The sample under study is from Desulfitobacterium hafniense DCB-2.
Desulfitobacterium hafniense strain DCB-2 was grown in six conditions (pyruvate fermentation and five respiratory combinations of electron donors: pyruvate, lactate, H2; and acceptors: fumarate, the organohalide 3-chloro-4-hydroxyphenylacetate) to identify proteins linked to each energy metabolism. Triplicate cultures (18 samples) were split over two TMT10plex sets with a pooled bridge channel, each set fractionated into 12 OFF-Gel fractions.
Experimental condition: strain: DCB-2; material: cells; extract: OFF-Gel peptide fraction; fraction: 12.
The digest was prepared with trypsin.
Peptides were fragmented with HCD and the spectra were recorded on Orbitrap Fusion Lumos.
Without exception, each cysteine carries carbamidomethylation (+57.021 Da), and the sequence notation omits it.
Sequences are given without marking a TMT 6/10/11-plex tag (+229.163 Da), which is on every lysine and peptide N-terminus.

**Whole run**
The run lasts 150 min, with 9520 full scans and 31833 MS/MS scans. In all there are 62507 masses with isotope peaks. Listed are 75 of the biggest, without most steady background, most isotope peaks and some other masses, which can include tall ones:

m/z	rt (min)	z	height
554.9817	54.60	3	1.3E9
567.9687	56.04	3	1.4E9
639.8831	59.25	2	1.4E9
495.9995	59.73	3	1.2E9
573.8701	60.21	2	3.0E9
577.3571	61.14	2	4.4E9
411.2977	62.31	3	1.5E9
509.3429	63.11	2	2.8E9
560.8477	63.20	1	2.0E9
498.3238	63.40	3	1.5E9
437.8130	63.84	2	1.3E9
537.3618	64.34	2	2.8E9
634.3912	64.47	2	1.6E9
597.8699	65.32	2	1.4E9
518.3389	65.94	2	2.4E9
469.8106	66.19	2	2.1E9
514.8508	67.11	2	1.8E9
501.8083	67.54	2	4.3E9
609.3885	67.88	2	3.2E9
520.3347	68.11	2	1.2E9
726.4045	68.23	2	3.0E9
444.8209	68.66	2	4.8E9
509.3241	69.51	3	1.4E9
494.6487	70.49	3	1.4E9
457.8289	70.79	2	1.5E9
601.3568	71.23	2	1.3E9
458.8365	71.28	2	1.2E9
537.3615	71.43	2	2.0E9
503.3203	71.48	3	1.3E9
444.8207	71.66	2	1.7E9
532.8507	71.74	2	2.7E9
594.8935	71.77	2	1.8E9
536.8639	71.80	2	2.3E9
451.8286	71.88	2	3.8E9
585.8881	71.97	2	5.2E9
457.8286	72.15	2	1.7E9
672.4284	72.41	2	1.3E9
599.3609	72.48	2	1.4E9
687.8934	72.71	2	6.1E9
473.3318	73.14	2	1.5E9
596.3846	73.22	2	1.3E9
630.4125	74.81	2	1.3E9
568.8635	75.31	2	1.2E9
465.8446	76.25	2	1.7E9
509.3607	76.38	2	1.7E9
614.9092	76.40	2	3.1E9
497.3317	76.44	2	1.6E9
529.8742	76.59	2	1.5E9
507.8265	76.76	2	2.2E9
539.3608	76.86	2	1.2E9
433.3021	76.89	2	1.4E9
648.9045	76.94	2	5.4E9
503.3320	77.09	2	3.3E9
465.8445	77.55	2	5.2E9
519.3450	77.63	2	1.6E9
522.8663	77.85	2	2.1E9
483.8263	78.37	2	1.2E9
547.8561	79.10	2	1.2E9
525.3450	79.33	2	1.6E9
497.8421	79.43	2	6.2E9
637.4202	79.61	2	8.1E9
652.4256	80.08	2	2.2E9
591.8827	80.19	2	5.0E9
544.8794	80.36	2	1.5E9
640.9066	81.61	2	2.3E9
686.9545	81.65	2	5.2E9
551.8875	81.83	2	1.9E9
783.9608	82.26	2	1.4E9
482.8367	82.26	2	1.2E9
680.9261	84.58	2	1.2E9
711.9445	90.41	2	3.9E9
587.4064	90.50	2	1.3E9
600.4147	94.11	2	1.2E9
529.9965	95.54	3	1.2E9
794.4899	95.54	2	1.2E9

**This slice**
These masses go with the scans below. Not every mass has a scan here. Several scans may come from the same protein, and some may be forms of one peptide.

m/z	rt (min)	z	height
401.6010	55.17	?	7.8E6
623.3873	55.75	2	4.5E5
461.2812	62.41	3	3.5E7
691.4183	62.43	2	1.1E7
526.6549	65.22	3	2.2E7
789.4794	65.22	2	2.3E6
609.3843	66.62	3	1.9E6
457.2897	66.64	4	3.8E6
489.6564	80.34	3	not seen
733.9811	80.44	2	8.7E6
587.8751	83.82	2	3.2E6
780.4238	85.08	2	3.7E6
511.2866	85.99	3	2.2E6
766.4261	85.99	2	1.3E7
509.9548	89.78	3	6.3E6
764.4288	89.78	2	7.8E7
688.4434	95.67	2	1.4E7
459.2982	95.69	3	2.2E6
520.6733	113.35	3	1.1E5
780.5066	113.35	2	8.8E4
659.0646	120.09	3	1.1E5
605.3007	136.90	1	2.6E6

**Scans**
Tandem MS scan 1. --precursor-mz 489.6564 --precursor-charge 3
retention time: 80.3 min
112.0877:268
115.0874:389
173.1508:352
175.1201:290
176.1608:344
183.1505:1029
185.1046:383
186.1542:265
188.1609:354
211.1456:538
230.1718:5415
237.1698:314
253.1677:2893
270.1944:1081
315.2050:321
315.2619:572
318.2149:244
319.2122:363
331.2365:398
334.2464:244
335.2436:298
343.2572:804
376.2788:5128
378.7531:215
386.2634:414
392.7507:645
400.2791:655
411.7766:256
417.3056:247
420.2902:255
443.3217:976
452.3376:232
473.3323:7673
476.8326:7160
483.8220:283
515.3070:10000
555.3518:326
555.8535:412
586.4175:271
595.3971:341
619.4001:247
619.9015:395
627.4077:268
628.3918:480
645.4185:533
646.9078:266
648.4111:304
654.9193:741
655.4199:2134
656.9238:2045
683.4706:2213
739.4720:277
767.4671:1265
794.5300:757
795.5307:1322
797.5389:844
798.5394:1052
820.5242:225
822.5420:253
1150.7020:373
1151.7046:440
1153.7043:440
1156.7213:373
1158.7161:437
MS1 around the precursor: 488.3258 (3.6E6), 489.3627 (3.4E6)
Proposed sequence: LGDIRPIPK [secure, 99%]
From: CheW protein (Dhaf_4120, B8FTN7)
Fragment ions:
376.2788,y(1)
473.3323,y(2)
237.1698,y(2) 2+
586.4175,y(3)
683.4706,y(4)
420.2902,y(5) 2+
476.8326,y(6) 2+
343.2572,b(1)
400.2791,b(2)
515.3070,b(3)
628.3918,b(4)
392.7507,b(5) 2+
822.5420,y(5)-NH3
411.7766,y(5)-NH3 2+
767.4671,b(5)-NH3
315.2619,a(1)
183.1505,internal PI-CO
211.1456,internal PI
270.1944,internal IR
112.0877,immonium R-NH3
230.1718,cleaved tag

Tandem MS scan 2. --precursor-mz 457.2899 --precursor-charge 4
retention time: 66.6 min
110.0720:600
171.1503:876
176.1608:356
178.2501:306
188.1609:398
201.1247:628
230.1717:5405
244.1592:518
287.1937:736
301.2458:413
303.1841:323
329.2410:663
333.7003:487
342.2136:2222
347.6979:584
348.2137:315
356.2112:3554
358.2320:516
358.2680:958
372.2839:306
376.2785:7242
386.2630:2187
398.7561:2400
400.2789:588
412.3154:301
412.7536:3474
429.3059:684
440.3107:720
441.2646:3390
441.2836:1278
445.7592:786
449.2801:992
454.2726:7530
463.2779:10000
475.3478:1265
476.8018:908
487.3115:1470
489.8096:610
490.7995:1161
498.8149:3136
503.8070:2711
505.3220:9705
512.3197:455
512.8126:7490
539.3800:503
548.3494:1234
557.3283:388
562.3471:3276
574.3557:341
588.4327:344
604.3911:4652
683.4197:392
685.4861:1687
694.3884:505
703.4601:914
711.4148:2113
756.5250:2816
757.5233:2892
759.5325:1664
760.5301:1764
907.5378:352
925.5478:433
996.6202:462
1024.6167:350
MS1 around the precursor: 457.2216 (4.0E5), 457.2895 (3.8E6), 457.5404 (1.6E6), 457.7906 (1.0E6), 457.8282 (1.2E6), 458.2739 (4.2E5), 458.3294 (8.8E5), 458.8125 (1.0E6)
Proposed sequence: RTSHITVVVVEK [secure, 99%]
From: Large ribosomal subunit protein uL22 (rplV, B8G1X1)
Fragment ions:
376.2785,y(1)
505.3220,y(2)
604.3911,y(3)
703.4601,y(4)
574.3557,b(3)
711.4148,b(4)
356.2112,b(4) 2+
412.7536,b(5) 2+
925.5478,b(6)
463.2779,b(6) 2+
1024.6167,b(7)
512.8126,b(7) 2+
342.2136,b(7) 3+
562.3471,b(8) 2+
441.2836,b(10) 3+
358.2680,y(1)-H2O
487.3115,y(2)-H2O
244.1592,y(2)-H2O 2+
557.3283,b(3)-NH3
694.3884,b(4)-NH3
347.6979,b(4)-NH3 2+
907.5378,b(6)-H2O
454.2726,b(6)-H2O 2+
503.8070,b(7)-H2O 2+
683.4197,a(4)
996.6202,a(7)
201.1247,internal TV
110.0720,immonium H
230.1717,cleaved tag

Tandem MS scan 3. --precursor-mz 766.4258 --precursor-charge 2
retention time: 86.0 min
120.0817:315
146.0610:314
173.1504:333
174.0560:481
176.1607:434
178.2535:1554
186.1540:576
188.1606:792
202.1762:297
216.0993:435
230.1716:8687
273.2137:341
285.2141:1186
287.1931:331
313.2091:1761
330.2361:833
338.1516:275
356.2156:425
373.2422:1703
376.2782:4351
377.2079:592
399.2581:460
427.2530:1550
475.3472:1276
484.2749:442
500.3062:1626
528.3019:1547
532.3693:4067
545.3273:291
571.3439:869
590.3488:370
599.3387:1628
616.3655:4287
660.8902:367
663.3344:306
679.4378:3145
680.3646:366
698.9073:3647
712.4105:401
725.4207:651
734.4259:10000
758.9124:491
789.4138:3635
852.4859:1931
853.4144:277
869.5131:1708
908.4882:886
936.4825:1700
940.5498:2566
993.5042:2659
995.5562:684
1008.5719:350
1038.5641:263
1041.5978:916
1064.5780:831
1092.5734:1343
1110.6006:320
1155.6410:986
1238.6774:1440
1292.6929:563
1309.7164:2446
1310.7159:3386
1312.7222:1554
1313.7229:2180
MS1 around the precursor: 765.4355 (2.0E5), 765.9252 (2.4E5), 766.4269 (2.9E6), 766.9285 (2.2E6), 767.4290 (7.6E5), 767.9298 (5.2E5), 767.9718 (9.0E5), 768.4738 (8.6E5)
Proposed sequence: M[Oxidation]NTAW[Trp->Kynurenin]FGVK [probable, 90%]
From: Multifunctional fusion protein (secD, B8FQU8)
Fragment ions:
376.2782,y(1)
475.3472,y(2)
532.3693,y(3)
679.4378,y(4)
869.5131,y(5)
940.5498,y(6)
1041.5978,y(7)
1155.6410,y(8)
377.2079,b(1)
663.3344,b(4)
853.4144,b(5)
852.4859,y(5)-NH3
427.2530,b(2)-CH4SO
528.3019,b(3)-CH4SO
599.3387,b(4)-CH4SO
789.4138,b(5)-CH4SO
936.4825,b(6)-CH4SO
993.5042,b(7)-CH4SO
1092.5734,b(8)-CH4SO
734.4259,p-CH4SO 2+
120.0817,immonium F
230.1716,cleaved tag

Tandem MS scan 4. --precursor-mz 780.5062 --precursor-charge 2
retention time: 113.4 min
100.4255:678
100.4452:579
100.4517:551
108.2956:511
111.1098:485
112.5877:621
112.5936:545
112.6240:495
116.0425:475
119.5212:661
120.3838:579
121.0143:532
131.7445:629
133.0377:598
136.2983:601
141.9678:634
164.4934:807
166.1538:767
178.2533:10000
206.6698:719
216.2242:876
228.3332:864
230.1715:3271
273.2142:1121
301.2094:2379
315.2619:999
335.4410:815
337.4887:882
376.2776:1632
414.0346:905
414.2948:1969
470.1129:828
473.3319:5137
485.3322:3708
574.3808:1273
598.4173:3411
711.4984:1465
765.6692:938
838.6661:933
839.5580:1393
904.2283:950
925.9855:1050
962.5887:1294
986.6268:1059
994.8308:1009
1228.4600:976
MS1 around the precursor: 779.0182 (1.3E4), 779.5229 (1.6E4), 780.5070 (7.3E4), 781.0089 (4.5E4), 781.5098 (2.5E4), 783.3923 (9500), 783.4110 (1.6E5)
Proposed sequence: ALAILQFTPK [secure, 99%]
From: Large ribosomal subunit protein uL22 (rplV, B8G1X1)
Fragment ions:
376.2776,y(1)
473.3319,y(2)
574.3808,y(3)
962.5887,y(6)
301.2094,b(1)
414.2948,b(2)
485.3322,b(3)
598.4173,b(4)
711.4984,b(5)
839.5580,b(6)
986.6268,b(7)
273.2142,a(1)
230.1715,cleaved tag

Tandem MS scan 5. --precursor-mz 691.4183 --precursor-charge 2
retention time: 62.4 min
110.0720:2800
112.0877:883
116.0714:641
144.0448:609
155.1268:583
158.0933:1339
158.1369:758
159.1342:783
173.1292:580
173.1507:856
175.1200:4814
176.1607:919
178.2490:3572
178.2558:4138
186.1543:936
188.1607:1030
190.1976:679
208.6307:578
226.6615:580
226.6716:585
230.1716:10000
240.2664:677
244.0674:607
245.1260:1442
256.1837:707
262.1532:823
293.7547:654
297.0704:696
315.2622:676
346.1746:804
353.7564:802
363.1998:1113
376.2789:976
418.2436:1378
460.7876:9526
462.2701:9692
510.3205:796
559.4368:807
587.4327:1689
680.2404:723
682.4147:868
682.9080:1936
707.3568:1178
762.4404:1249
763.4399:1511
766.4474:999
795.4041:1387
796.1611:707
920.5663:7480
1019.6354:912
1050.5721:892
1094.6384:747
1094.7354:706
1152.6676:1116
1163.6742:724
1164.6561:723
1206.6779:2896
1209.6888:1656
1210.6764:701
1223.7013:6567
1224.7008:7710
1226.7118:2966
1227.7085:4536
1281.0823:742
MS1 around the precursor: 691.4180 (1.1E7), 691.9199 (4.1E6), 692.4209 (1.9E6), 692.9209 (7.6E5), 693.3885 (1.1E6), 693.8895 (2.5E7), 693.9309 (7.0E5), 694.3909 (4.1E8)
Proposed sequence: KFADVTSR [secure, 98%]
From: Multifunctional fusion protein (secD, B8FQU8)
Fragment ions:
175.1200,y(1)
262.1532,y(2)
363.1998,y(3)
462.2701,y(4)
795.4041,y(7)
587.4327,b(1)
920.5663,b(4)
460.7876,b(4) 2+
1019.6354,b(5)
510.3205,b(5) 2+
158.0933,y(1)-NH3
245.1260,y(2)-NH3
346.1746,y(3)-NH3
559.4368,a(1)
682.4147,p-H2O 2+
682.9080,p-NH3 2+
112.0877,immonium R-NH3
230.1716,cleaved tag

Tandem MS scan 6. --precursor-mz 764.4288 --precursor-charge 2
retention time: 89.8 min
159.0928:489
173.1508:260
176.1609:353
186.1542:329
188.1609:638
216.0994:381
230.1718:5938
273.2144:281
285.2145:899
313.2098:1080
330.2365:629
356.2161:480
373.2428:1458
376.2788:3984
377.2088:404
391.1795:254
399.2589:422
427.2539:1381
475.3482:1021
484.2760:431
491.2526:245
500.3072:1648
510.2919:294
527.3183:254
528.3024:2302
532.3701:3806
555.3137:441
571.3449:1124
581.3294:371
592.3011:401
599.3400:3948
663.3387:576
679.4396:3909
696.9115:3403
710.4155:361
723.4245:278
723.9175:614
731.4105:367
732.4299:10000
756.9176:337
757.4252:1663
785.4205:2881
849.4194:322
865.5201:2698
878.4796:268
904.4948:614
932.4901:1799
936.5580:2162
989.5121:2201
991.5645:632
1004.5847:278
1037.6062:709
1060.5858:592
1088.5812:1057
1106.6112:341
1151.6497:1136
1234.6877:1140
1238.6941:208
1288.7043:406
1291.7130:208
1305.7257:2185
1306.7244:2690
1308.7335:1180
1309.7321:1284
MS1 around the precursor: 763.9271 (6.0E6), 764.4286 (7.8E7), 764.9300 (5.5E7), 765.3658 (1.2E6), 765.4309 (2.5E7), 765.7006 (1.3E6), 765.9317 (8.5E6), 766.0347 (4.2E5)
Relative to scan 3, the neutral mass is about 3.99 Da lighter. The peaks in common include scan 3's b(1), b(4), y(1), y(2), y(3) and y(4). Moved by the same mass: scan 3's b(5) to 849.4194, y(5) to 865.5201, y(6) to 936.5580, y(7) to 1037.6062, y(8) to 1151.6497.
Proposed sequence: M[Oxidation]NTAWFGVK [secure, 99%]
From: Multifunctional fusion protein (secD, B8FQU8)
Fragment ions:
376.2788,y(1)
475.3482,y(2)
532.3701,y(3)
679.4396,y(4)
865.5201,y(5)
936.5580,y(6)
1037.6062,y(7)
1151.6497,y(8)
377.2088,b(1)
491.2526,b(2)
592.3011,b(3)
663.3387,b(4)
849.4194,b(5)
427.2539,b(2)-CH4SO
528.3024,b(3)-CH4SO
599.3400,b(4)-CH4SO
785.4205,b(5)-CH4SO
932.4901,b(6)-CH4SO
989.5121,b(7)-CH4SO
1088.5812,b(8)-CH4SO
732.4299,p-CH4SO 2+
391.1795,internal WFG
159.0928,immonium W
230.1718,cleaved tag

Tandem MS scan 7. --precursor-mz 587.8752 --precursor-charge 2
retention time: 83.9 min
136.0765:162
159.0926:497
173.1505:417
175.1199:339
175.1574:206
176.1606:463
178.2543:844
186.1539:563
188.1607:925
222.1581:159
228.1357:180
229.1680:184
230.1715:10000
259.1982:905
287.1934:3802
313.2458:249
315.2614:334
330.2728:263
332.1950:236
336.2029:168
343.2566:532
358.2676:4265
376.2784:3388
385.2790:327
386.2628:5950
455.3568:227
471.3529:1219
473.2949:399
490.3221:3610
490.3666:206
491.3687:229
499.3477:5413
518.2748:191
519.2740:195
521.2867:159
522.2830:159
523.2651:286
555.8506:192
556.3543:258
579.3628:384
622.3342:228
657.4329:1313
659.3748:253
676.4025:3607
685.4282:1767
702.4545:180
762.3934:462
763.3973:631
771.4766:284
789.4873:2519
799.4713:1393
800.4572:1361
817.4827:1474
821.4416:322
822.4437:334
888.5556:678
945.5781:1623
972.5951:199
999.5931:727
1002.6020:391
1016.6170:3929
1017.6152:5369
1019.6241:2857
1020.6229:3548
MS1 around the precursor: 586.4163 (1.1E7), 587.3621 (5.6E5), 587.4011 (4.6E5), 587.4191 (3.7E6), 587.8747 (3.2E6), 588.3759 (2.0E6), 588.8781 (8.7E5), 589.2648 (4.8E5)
Proposed sequence: unassigned

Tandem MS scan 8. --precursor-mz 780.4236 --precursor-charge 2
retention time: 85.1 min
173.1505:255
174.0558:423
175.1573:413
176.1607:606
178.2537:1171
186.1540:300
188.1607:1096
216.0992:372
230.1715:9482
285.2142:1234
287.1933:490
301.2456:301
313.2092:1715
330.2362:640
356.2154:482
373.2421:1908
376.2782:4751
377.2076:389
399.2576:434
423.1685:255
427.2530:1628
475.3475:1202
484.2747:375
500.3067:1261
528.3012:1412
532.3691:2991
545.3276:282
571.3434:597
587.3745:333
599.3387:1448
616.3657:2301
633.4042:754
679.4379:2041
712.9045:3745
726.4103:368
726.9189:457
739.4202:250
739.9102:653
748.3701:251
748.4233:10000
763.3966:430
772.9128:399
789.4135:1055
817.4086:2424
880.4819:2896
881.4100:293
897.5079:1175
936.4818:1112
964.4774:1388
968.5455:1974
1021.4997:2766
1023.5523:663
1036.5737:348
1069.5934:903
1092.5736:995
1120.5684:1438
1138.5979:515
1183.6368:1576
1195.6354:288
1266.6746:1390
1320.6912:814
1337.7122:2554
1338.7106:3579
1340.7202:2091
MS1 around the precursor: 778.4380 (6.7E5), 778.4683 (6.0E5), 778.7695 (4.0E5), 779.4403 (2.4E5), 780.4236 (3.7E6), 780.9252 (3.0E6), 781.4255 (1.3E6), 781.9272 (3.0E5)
Relative to scan 6, this peptide measures about 31.99 Da heavier. The peaks in common include scan 6's b(1), y(1), y(2), y(3) and y(4). Shifted by that mass: that scan's b(5) to 881.4100, y(5) to 897.5079, y(6) to 968.5455, y(7) to 1069.5934, y(8) to 1183.6368.
Proposed sequence: M[Oxidation]NTAW[Dioxidation]FGVK [probable, 90%]
From: Multifunctional fusion protein (secD, B8FQU8)
Fragment ions:
376.2782,y(1)
475.3475,y(2)
532.3691,y(3)
679.4379,y(4)
897.5079,y(5)
968.5455,y(6)
1069.5934,y(7)
1183.6368,y(8)
377.2076,b(1)
881.4100,b(5)
880.4819,y(5)-NH3
427.2530,b(2)-CH4SO
528.3012,b(3)-CH4SO
599.3387,b(4)-CH4SO
817.4086,b(5)-CH4SO
964.4774,b(6)-CH4SO
1021.4997,b(7)-CH4SO
1120.5684,b(8)-CH4SO
748.4233,p-CH4SO 2+
423.1685,internal W[Dioxidation]FG
230.1715,cleaved tag

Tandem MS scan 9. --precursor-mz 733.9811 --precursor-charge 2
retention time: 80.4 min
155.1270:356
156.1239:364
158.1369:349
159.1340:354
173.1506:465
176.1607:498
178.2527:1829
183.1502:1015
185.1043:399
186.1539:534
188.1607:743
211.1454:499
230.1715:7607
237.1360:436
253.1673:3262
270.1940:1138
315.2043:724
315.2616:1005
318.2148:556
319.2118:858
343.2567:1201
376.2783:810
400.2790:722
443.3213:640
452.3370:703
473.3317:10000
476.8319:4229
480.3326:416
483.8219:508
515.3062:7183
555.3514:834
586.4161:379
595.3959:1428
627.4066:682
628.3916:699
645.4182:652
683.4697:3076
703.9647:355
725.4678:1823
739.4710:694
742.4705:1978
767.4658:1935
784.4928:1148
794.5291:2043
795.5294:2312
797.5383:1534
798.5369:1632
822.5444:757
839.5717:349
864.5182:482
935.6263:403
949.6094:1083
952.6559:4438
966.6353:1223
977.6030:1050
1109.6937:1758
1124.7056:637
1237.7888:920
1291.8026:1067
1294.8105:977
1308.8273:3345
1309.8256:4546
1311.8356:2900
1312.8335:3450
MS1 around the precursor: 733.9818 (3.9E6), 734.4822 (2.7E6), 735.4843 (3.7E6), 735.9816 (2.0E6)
Same neutral mass as scan 1, in a different charge state and at about the same time. Recurring here: scan 1's b(2), b(3), b(4), y(1), y(2), y(3), y(4) and y(6) 2+.
Proposed sequence: LGDIRPIPK [secure, 99%]
From: CheW protein (Dhaf_4120, B8FTN7)
Fragment ions:
376.2783,y(1)
473.3317,y(2)
586.4161,y(3)
683.4697,y(4)
839.5717,y(5)
952.6559,y(6)
476.8319,y(6) 2+
1124.7056,y(8)
343.2567,b(1)
400.2790,b(2)
515.3062,b(3)
628.3916,b(4)
784.4928,b(5)
822.5444,y(5)-NH3
935.6263,y(6)-NH3
767.4658,b(5)-NH3
864.5182,b(6)-NH3
977.6030,b(7)-NH3
315.2616,a(1)
725.4678,p-NH3 2+
183.1502,internal PI-CO
211.1454,internal PI
270.1940,internal IR
480.3326,internal IRPI
230.1715,cleaved tag

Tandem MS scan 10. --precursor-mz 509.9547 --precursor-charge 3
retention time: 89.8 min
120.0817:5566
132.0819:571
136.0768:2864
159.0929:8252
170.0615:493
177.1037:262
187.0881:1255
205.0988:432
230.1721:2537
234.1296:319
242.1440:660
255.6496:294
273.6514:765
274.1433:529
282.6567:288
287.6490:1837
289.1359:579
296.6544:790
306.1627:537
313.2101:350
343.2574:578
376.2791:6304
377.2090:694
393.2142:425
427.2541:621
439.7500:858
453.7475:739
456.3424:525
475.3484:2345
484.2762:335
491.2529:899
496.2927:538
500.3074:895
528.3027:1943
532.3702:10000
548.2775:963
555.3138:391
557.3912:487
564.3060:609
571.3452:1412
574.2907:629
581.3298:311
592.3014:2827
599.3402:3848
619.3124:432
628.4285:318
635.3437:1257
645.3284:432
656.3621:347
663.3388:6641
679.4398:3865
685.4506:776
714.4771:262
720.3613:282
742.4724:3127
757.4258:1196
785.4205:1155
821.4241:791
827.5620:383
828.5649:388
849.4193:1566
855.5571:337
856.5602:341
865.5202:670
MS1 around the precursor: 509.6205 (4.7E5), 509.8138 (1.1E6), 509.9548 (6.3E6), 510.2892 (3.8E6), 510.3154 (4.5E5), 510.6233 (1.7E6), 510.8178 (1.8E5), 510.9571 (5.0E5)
Same neutral mass as scan 6, at another charge and at about the same time. The peaks in common include scan 6's b(3), b(4), b(5), y(1), y(2), y(3), y(4) and y(5).
Proposed sequence: M[Oxidation]NTAWFGVK [secure, 99%]
From: Multifunctional fusion protein (secD, B8FQU8)
Fragment ions:
376.2791,y(1)
475.3484,y(2)
532.3702,y(3)
679.4398,y(4)
865.5202,y(5)
377.2090,b(1)
491.2529,b(2)
592.3014,b(3)
663.3388,b(4)
849.4193,b(5)
427.2541,b(2)-CH4SO
528.3027,b(3)-CH4SO
574.2907,b(3)-H2O
599.3402,b(4)-CH4SO
645.3284,b(4)-H2O
785.4205,b(5)-CH4SO
564.3060,a(3)
635.3437,a(4)
821.4241,a(5)
177.1037,internal FG-CO
205.0988,internal FG
120.0817,immonium F
159.0929,immonium W
230.1721,cleaved tag

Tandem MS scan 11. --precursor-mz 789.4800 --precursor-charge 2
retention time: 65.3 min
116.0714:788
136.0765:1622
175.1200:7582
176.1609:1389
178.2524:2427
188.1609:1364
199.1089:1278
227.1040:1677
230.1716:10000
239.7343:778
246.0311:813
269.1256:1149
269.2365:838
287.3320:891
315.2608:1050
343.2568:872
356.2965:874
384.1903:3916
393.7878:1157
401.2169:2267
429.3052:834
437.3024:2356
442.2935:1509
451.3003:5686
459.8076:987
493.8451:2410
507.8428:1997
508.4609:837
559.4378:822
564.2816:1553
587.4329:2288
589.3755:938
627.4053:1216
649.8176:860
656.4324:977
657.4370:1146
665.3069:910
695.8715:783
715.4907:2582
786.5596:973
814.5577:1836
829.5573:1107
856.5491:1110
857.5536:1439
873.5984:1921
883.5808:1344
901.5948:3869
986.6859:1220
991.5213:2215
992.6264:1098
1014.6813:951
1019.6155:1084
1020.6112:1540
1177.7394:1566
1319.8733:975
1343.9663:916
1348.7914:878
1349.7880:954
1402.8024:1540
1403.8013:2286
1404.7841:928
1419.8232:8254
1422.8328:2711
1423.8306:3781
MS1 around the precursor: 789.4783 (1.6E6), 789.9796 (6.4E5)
Proposed sequence: KQVSIYPER [secure, 99%]
From: Large ribosomal subunit protein bL27 (rpmA, B8FUS1)
Fragment ions:
175.1200,y(1)
401.2169,y(3)
564.2816,y(4)
991.5213,y(8)
587.4329,b(1)
715.4907,b(2)
814.5577,b(3)
901.5948,b(4)
451.3003,b(4) 2+
1014.6813,b(5)
507.8428,b(5) 2+
1177.7394,b(6)
589.3755,b(6) 2+
384.1903,y(3)-NH3
883.5808,b(4)-H2O
442.2935,b(4)-H2O 2+
559.4378,a(1)
786.5596,a(3)
873.5984,a(4)
986.6859,a(5)
136.0765,immonium Y
230.1716,cleaved tag

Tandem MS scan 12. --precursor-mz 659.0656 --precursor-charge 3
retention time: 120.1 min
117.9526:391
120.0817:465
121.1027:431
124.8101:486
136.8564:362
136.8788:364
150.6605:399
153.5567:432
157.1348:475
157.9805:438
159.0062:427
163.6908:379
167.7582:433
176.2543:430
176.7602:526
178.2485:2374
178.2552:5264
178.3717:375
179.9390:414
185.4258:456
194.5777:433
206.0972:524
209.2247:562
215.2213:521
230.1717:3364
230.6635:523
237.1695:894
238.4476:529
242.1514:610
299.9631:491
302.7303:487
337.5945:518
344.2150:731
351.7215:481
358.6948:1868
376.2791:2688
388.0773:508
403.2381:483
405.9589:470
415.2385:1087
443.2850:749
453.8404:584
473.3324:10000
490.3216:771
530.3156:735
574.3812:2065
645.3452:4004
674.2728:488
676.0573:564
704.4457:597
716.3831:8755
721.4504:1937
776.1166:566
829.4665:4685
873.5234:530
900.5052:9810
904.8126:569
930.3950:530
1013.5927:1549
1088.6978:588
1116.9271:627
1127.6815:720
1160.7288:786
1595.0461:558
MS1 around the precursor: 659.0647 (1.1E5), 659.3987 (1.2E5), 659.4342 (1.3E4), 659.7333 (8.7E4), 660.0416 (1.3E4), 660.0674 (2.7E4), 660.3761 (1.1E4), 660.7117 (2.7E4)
Compared with scan 4, this peptide measures about 415.18 Da heavier. Shared peaks include scan 4's y(1), y(2) and y(3). Moved by the same mass: that scan's b(1) to 716.3831 (b(5) here), b(2) to 829.4665 (b(6) here), b(3) to 900.5052 (b(7) here), b(4) to 1013.5927 (b(8) here).
Proposed sequence: NVSDALAILQFTPK [secure, 99%]
From: Large ribosomal subunit protein uL22 (rplV, B8G1X1)
Fragment ions:
376.2791,y(1)
473.3324,y(2)
237.1695,y(2) 2+
574.3812,y(3)
721.4504,y(4)
344.2150,b(1)
443.2850,b(2)
530.3156,b(3)
645.3452,b(4)
716.3831,b(5)
829.4665,b(6)
900.5052,b(7)
1013.5927,b(8)
242.1514,internal LQ
120.0817,immonium F
230.1717,cleaved tag

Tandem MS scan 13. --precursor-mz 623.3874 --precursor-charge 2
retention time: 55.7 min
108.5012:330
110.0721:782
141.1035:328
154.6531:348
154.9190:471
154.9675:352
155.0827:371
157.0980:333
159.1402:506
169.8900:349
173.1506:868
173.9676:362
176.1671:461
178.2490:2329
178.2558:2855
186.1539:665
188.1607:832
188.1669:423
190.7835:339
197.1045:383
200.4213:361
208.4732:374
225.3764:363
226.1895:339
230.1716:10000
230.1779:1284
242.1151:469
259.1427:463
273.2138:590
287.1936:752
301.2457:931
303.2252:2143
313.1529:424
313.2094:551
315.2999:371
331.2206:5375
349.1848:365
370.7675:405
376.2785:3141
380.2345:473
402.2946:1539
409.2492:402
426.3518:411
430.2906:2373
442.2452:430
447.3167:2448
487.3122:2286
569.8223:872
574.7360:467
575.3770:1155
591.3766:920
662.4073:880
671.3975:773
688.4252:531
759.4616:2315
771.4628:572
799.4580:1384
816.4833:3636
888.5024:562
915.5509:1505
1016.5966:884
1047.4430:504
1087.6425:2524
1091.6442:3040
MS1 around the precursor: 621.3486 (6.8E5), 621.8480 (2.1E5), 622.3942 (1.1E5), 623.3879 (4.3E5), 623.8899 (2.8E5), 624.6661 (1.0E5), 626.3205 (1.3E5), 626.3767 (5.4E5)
Proposed sequence: TVGPSQAK [secure, 99%]
From: Enoyl-CoA hydratase/isomerase (Dhaf_4537, B8FWP0)
Fragment ions:
376.2785,y(1)
447.3167,y(2)
575.3770,y(3)
662.4073,y(4)
759.4616,y(5)
380.2345,y(5) 2+
816.4833,y(6)
915.5509,y(7)
331.2206,b(1)
430.2906,b(2)
487.3122,b(3)
671.3975,b(5)
799.4580,b(6)
303.2252,a(1)
402.2946,a(2)
771.4628,a(6)
155.0827,internal GP
157.0980,internal VG
242.1151,internal GPS
313.1529,internal PSQ
230.1716,cleaved tag

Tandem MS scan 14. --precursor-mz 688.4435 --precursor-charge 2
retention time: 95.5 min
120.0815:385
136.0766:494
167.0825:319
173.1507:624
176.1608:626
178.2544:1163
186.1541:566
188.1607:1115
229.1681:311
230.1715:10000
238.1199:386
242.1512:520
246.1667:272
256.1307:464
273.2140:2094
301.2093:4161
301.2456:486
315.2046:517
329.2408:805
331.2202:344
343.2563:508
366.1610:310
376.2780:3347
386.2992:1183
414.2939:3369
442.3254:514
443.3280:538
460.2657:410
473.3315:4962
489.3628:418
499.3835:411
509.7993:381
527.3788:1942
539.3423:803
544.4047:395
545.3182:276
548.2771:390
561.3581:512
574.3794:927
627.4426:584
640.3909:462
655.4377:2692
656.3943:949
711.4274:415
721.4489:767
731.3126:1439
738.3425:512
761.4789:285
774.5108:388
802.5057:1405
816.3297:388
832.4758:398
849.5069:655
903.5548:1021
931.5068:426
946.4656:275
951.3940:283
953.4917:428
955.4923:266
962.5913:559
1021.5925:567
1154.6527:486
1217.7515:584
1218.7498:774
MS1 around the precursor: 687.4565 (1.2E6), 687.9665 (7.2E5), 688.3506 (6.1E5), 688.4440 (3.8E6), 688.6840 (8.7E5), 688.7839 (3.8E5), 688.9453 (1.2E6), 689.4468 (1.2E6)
Compared with scan 4, this peptide measures about 184.13 Da lighter. The peaks in common include that scan's b(1), b(2), y(1), y(2), y(3) and y(6). Shifted by that mass: scan 4's b(5) to 527.3788 (b(3) here), b(6) to 655.4377 (b(4) here), b(7) to 802.5057 (b(5) here).
Proposed sequence: AILQFTPK [secure, 99%]
From: Large ribosomal subunit protein uL22 (rplV, B8G1X1)
Fragment ions:
376.2780,y(1)
473.3315,y(2)
574.3794,y(3)
721.4489,y(4)
849.5069,y(5)
962.5913,y(6)
301.2093,b(1)
414.2939,b(2)
527.3788,b(3)
655.4377,b(4)
802.5057,b(5)
903.5548,b(6)
832.4758,y(5)-NH3
273.2140,a(1)
386.2992,a(2)
499.3835,a(3)
627.4426,a(4)
774.5108,a(5)
242.1512,internal LQ
120.0815,immonium F
230.1715,cleaved tag

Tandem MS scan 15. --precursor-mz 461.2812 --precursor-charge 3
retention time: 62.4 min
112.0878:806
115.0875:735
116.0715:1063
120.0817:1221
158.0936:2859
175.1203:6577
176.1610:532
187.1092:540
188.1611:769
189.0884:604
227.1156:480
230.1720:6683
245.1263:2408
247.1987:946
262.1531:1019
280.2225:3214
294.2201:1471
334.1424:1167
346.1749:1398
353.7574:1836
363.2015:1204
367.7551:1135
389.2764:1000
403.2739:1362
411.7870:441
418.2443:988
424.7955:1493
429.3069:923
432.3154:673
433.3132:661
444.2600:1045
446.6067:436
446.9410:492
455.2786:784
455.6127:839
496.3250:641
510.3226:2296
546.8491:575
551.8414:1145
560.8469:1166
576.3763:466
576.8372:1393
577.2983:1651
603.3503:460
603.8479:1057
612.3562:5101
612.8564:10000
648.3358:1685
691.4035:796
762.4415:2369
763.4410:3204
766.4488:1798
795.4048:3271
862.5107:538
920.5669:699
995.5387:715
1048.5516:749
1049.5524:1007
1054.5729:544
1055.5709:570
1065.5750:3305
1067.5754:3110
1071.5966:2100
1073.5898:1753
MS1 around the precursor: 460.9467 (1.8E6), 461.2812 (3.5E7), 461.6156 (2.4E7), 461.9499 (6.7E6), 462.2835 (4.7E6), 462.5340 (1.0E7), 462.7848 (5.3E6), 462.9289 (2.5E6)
The same neutral mass as scan 5, at another charge and at about the same time. The peaks in common include scan 5's b(4), b(5) 2+, y(1), y(2), y(3) and y(7).
Proposed sequence: KFADVTSR [secure, 99%]
From: Multifunctional fusion protein (secD, B8FQU8)
Fragment ions:
175.1203,y(1)
262.1531,y(2)
363.2015,y(3)
577.2983,y(5)
648.3358,y(6)
795.4048,y(7)
294.2201,b(1) 2+
367.7551,b(2) 2+
403.2739,b(3) 2+
920.5669,b(4)
510.3226,b(5) 2+
560.8469,b(6) 2+
158.0936,y(1)-NH3
245.1263,y(2)-NH3
346.1749,y(3)-NH3
444.2600,y(4)-H2O
551.8414,b(6)-H2O 2+
455.2786,p-H2O 3+
334.1424,internal FAD
112.0878,immonium R-NH3
120.0817,immonium F
230.1720,cleaved tag
455.6127,p-H2O 3+ iso1

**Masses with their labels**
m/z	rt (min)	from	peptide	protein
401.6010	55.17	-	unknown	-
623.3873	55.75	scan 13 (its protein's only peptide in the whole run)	TVGPSQAK	Enoyl-CoA hydratase/isomerase (B8FWP0) (rests on one peptide)
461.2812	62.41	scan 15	KFADVTSR	secD
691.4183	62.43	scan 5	KFADVTSR	secD
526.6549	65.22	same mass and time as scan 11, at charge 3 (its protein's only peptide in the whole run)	KQVSIYPER	rpmA (rests on one peptide)
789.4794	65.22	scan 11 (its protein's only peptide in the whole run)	KQVSIYPER	rpmA (rests on one peptide)
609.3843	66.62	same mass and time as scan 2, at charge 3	RTSHITVVVVEK	rplV
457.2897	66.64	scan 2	RTSHITVVVVEK	rplV
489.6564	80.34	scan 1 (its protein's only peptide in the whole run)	LGDIRPIPK	CheW protein (B8FTN7) (rests on one peptide)
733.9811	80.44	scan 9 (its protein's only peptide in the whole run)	LGDIRPIPK	CheW protein (B8FTN7) (rests on one peptide)
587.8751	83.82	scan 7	unknown	-
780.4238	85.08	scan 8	M[Oxidation]NTAW[Dioxidation]FGVK	secD
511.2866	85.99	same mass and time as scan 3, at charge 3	M[Oxidation]NTAW[Trp->Kynurenin]FGVK	secD
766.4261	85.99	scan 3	M[Oxidation]NTAW[Trp->Kynurenin]FGVK	secD
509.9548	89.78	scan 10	M[Oxidation]NTAWFGVK	secD
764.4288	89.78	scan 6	M[Oxidation]NTAWFGVK	secD
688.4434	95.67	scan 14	AILQFTPK	rplV
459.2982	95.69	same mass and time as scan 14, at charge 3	AILQFTPK	rplV
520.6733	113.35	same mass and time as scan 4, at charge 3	ALAILQFTPK	rplV
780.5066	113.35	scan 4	ALAILQFTPK	rplV
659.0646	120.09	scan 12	NVSDALAILQFTPK	rplV
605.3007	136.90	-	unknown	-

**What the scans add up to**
- Scans 2, 4, 12 and 14: 4 peptides of Large ribosomal subunit protein uL22 (rplV, B8G1X1). These scans cover residues 29-42 and 100-111 of its 114 residues.
- Scans 3, 5, 6, 8, 10 and 15: 2 peptides of Multifunctional fusion protein (secD, B8FQU8). These scans cover residues 158-165 and 398-406 of its 735 residues.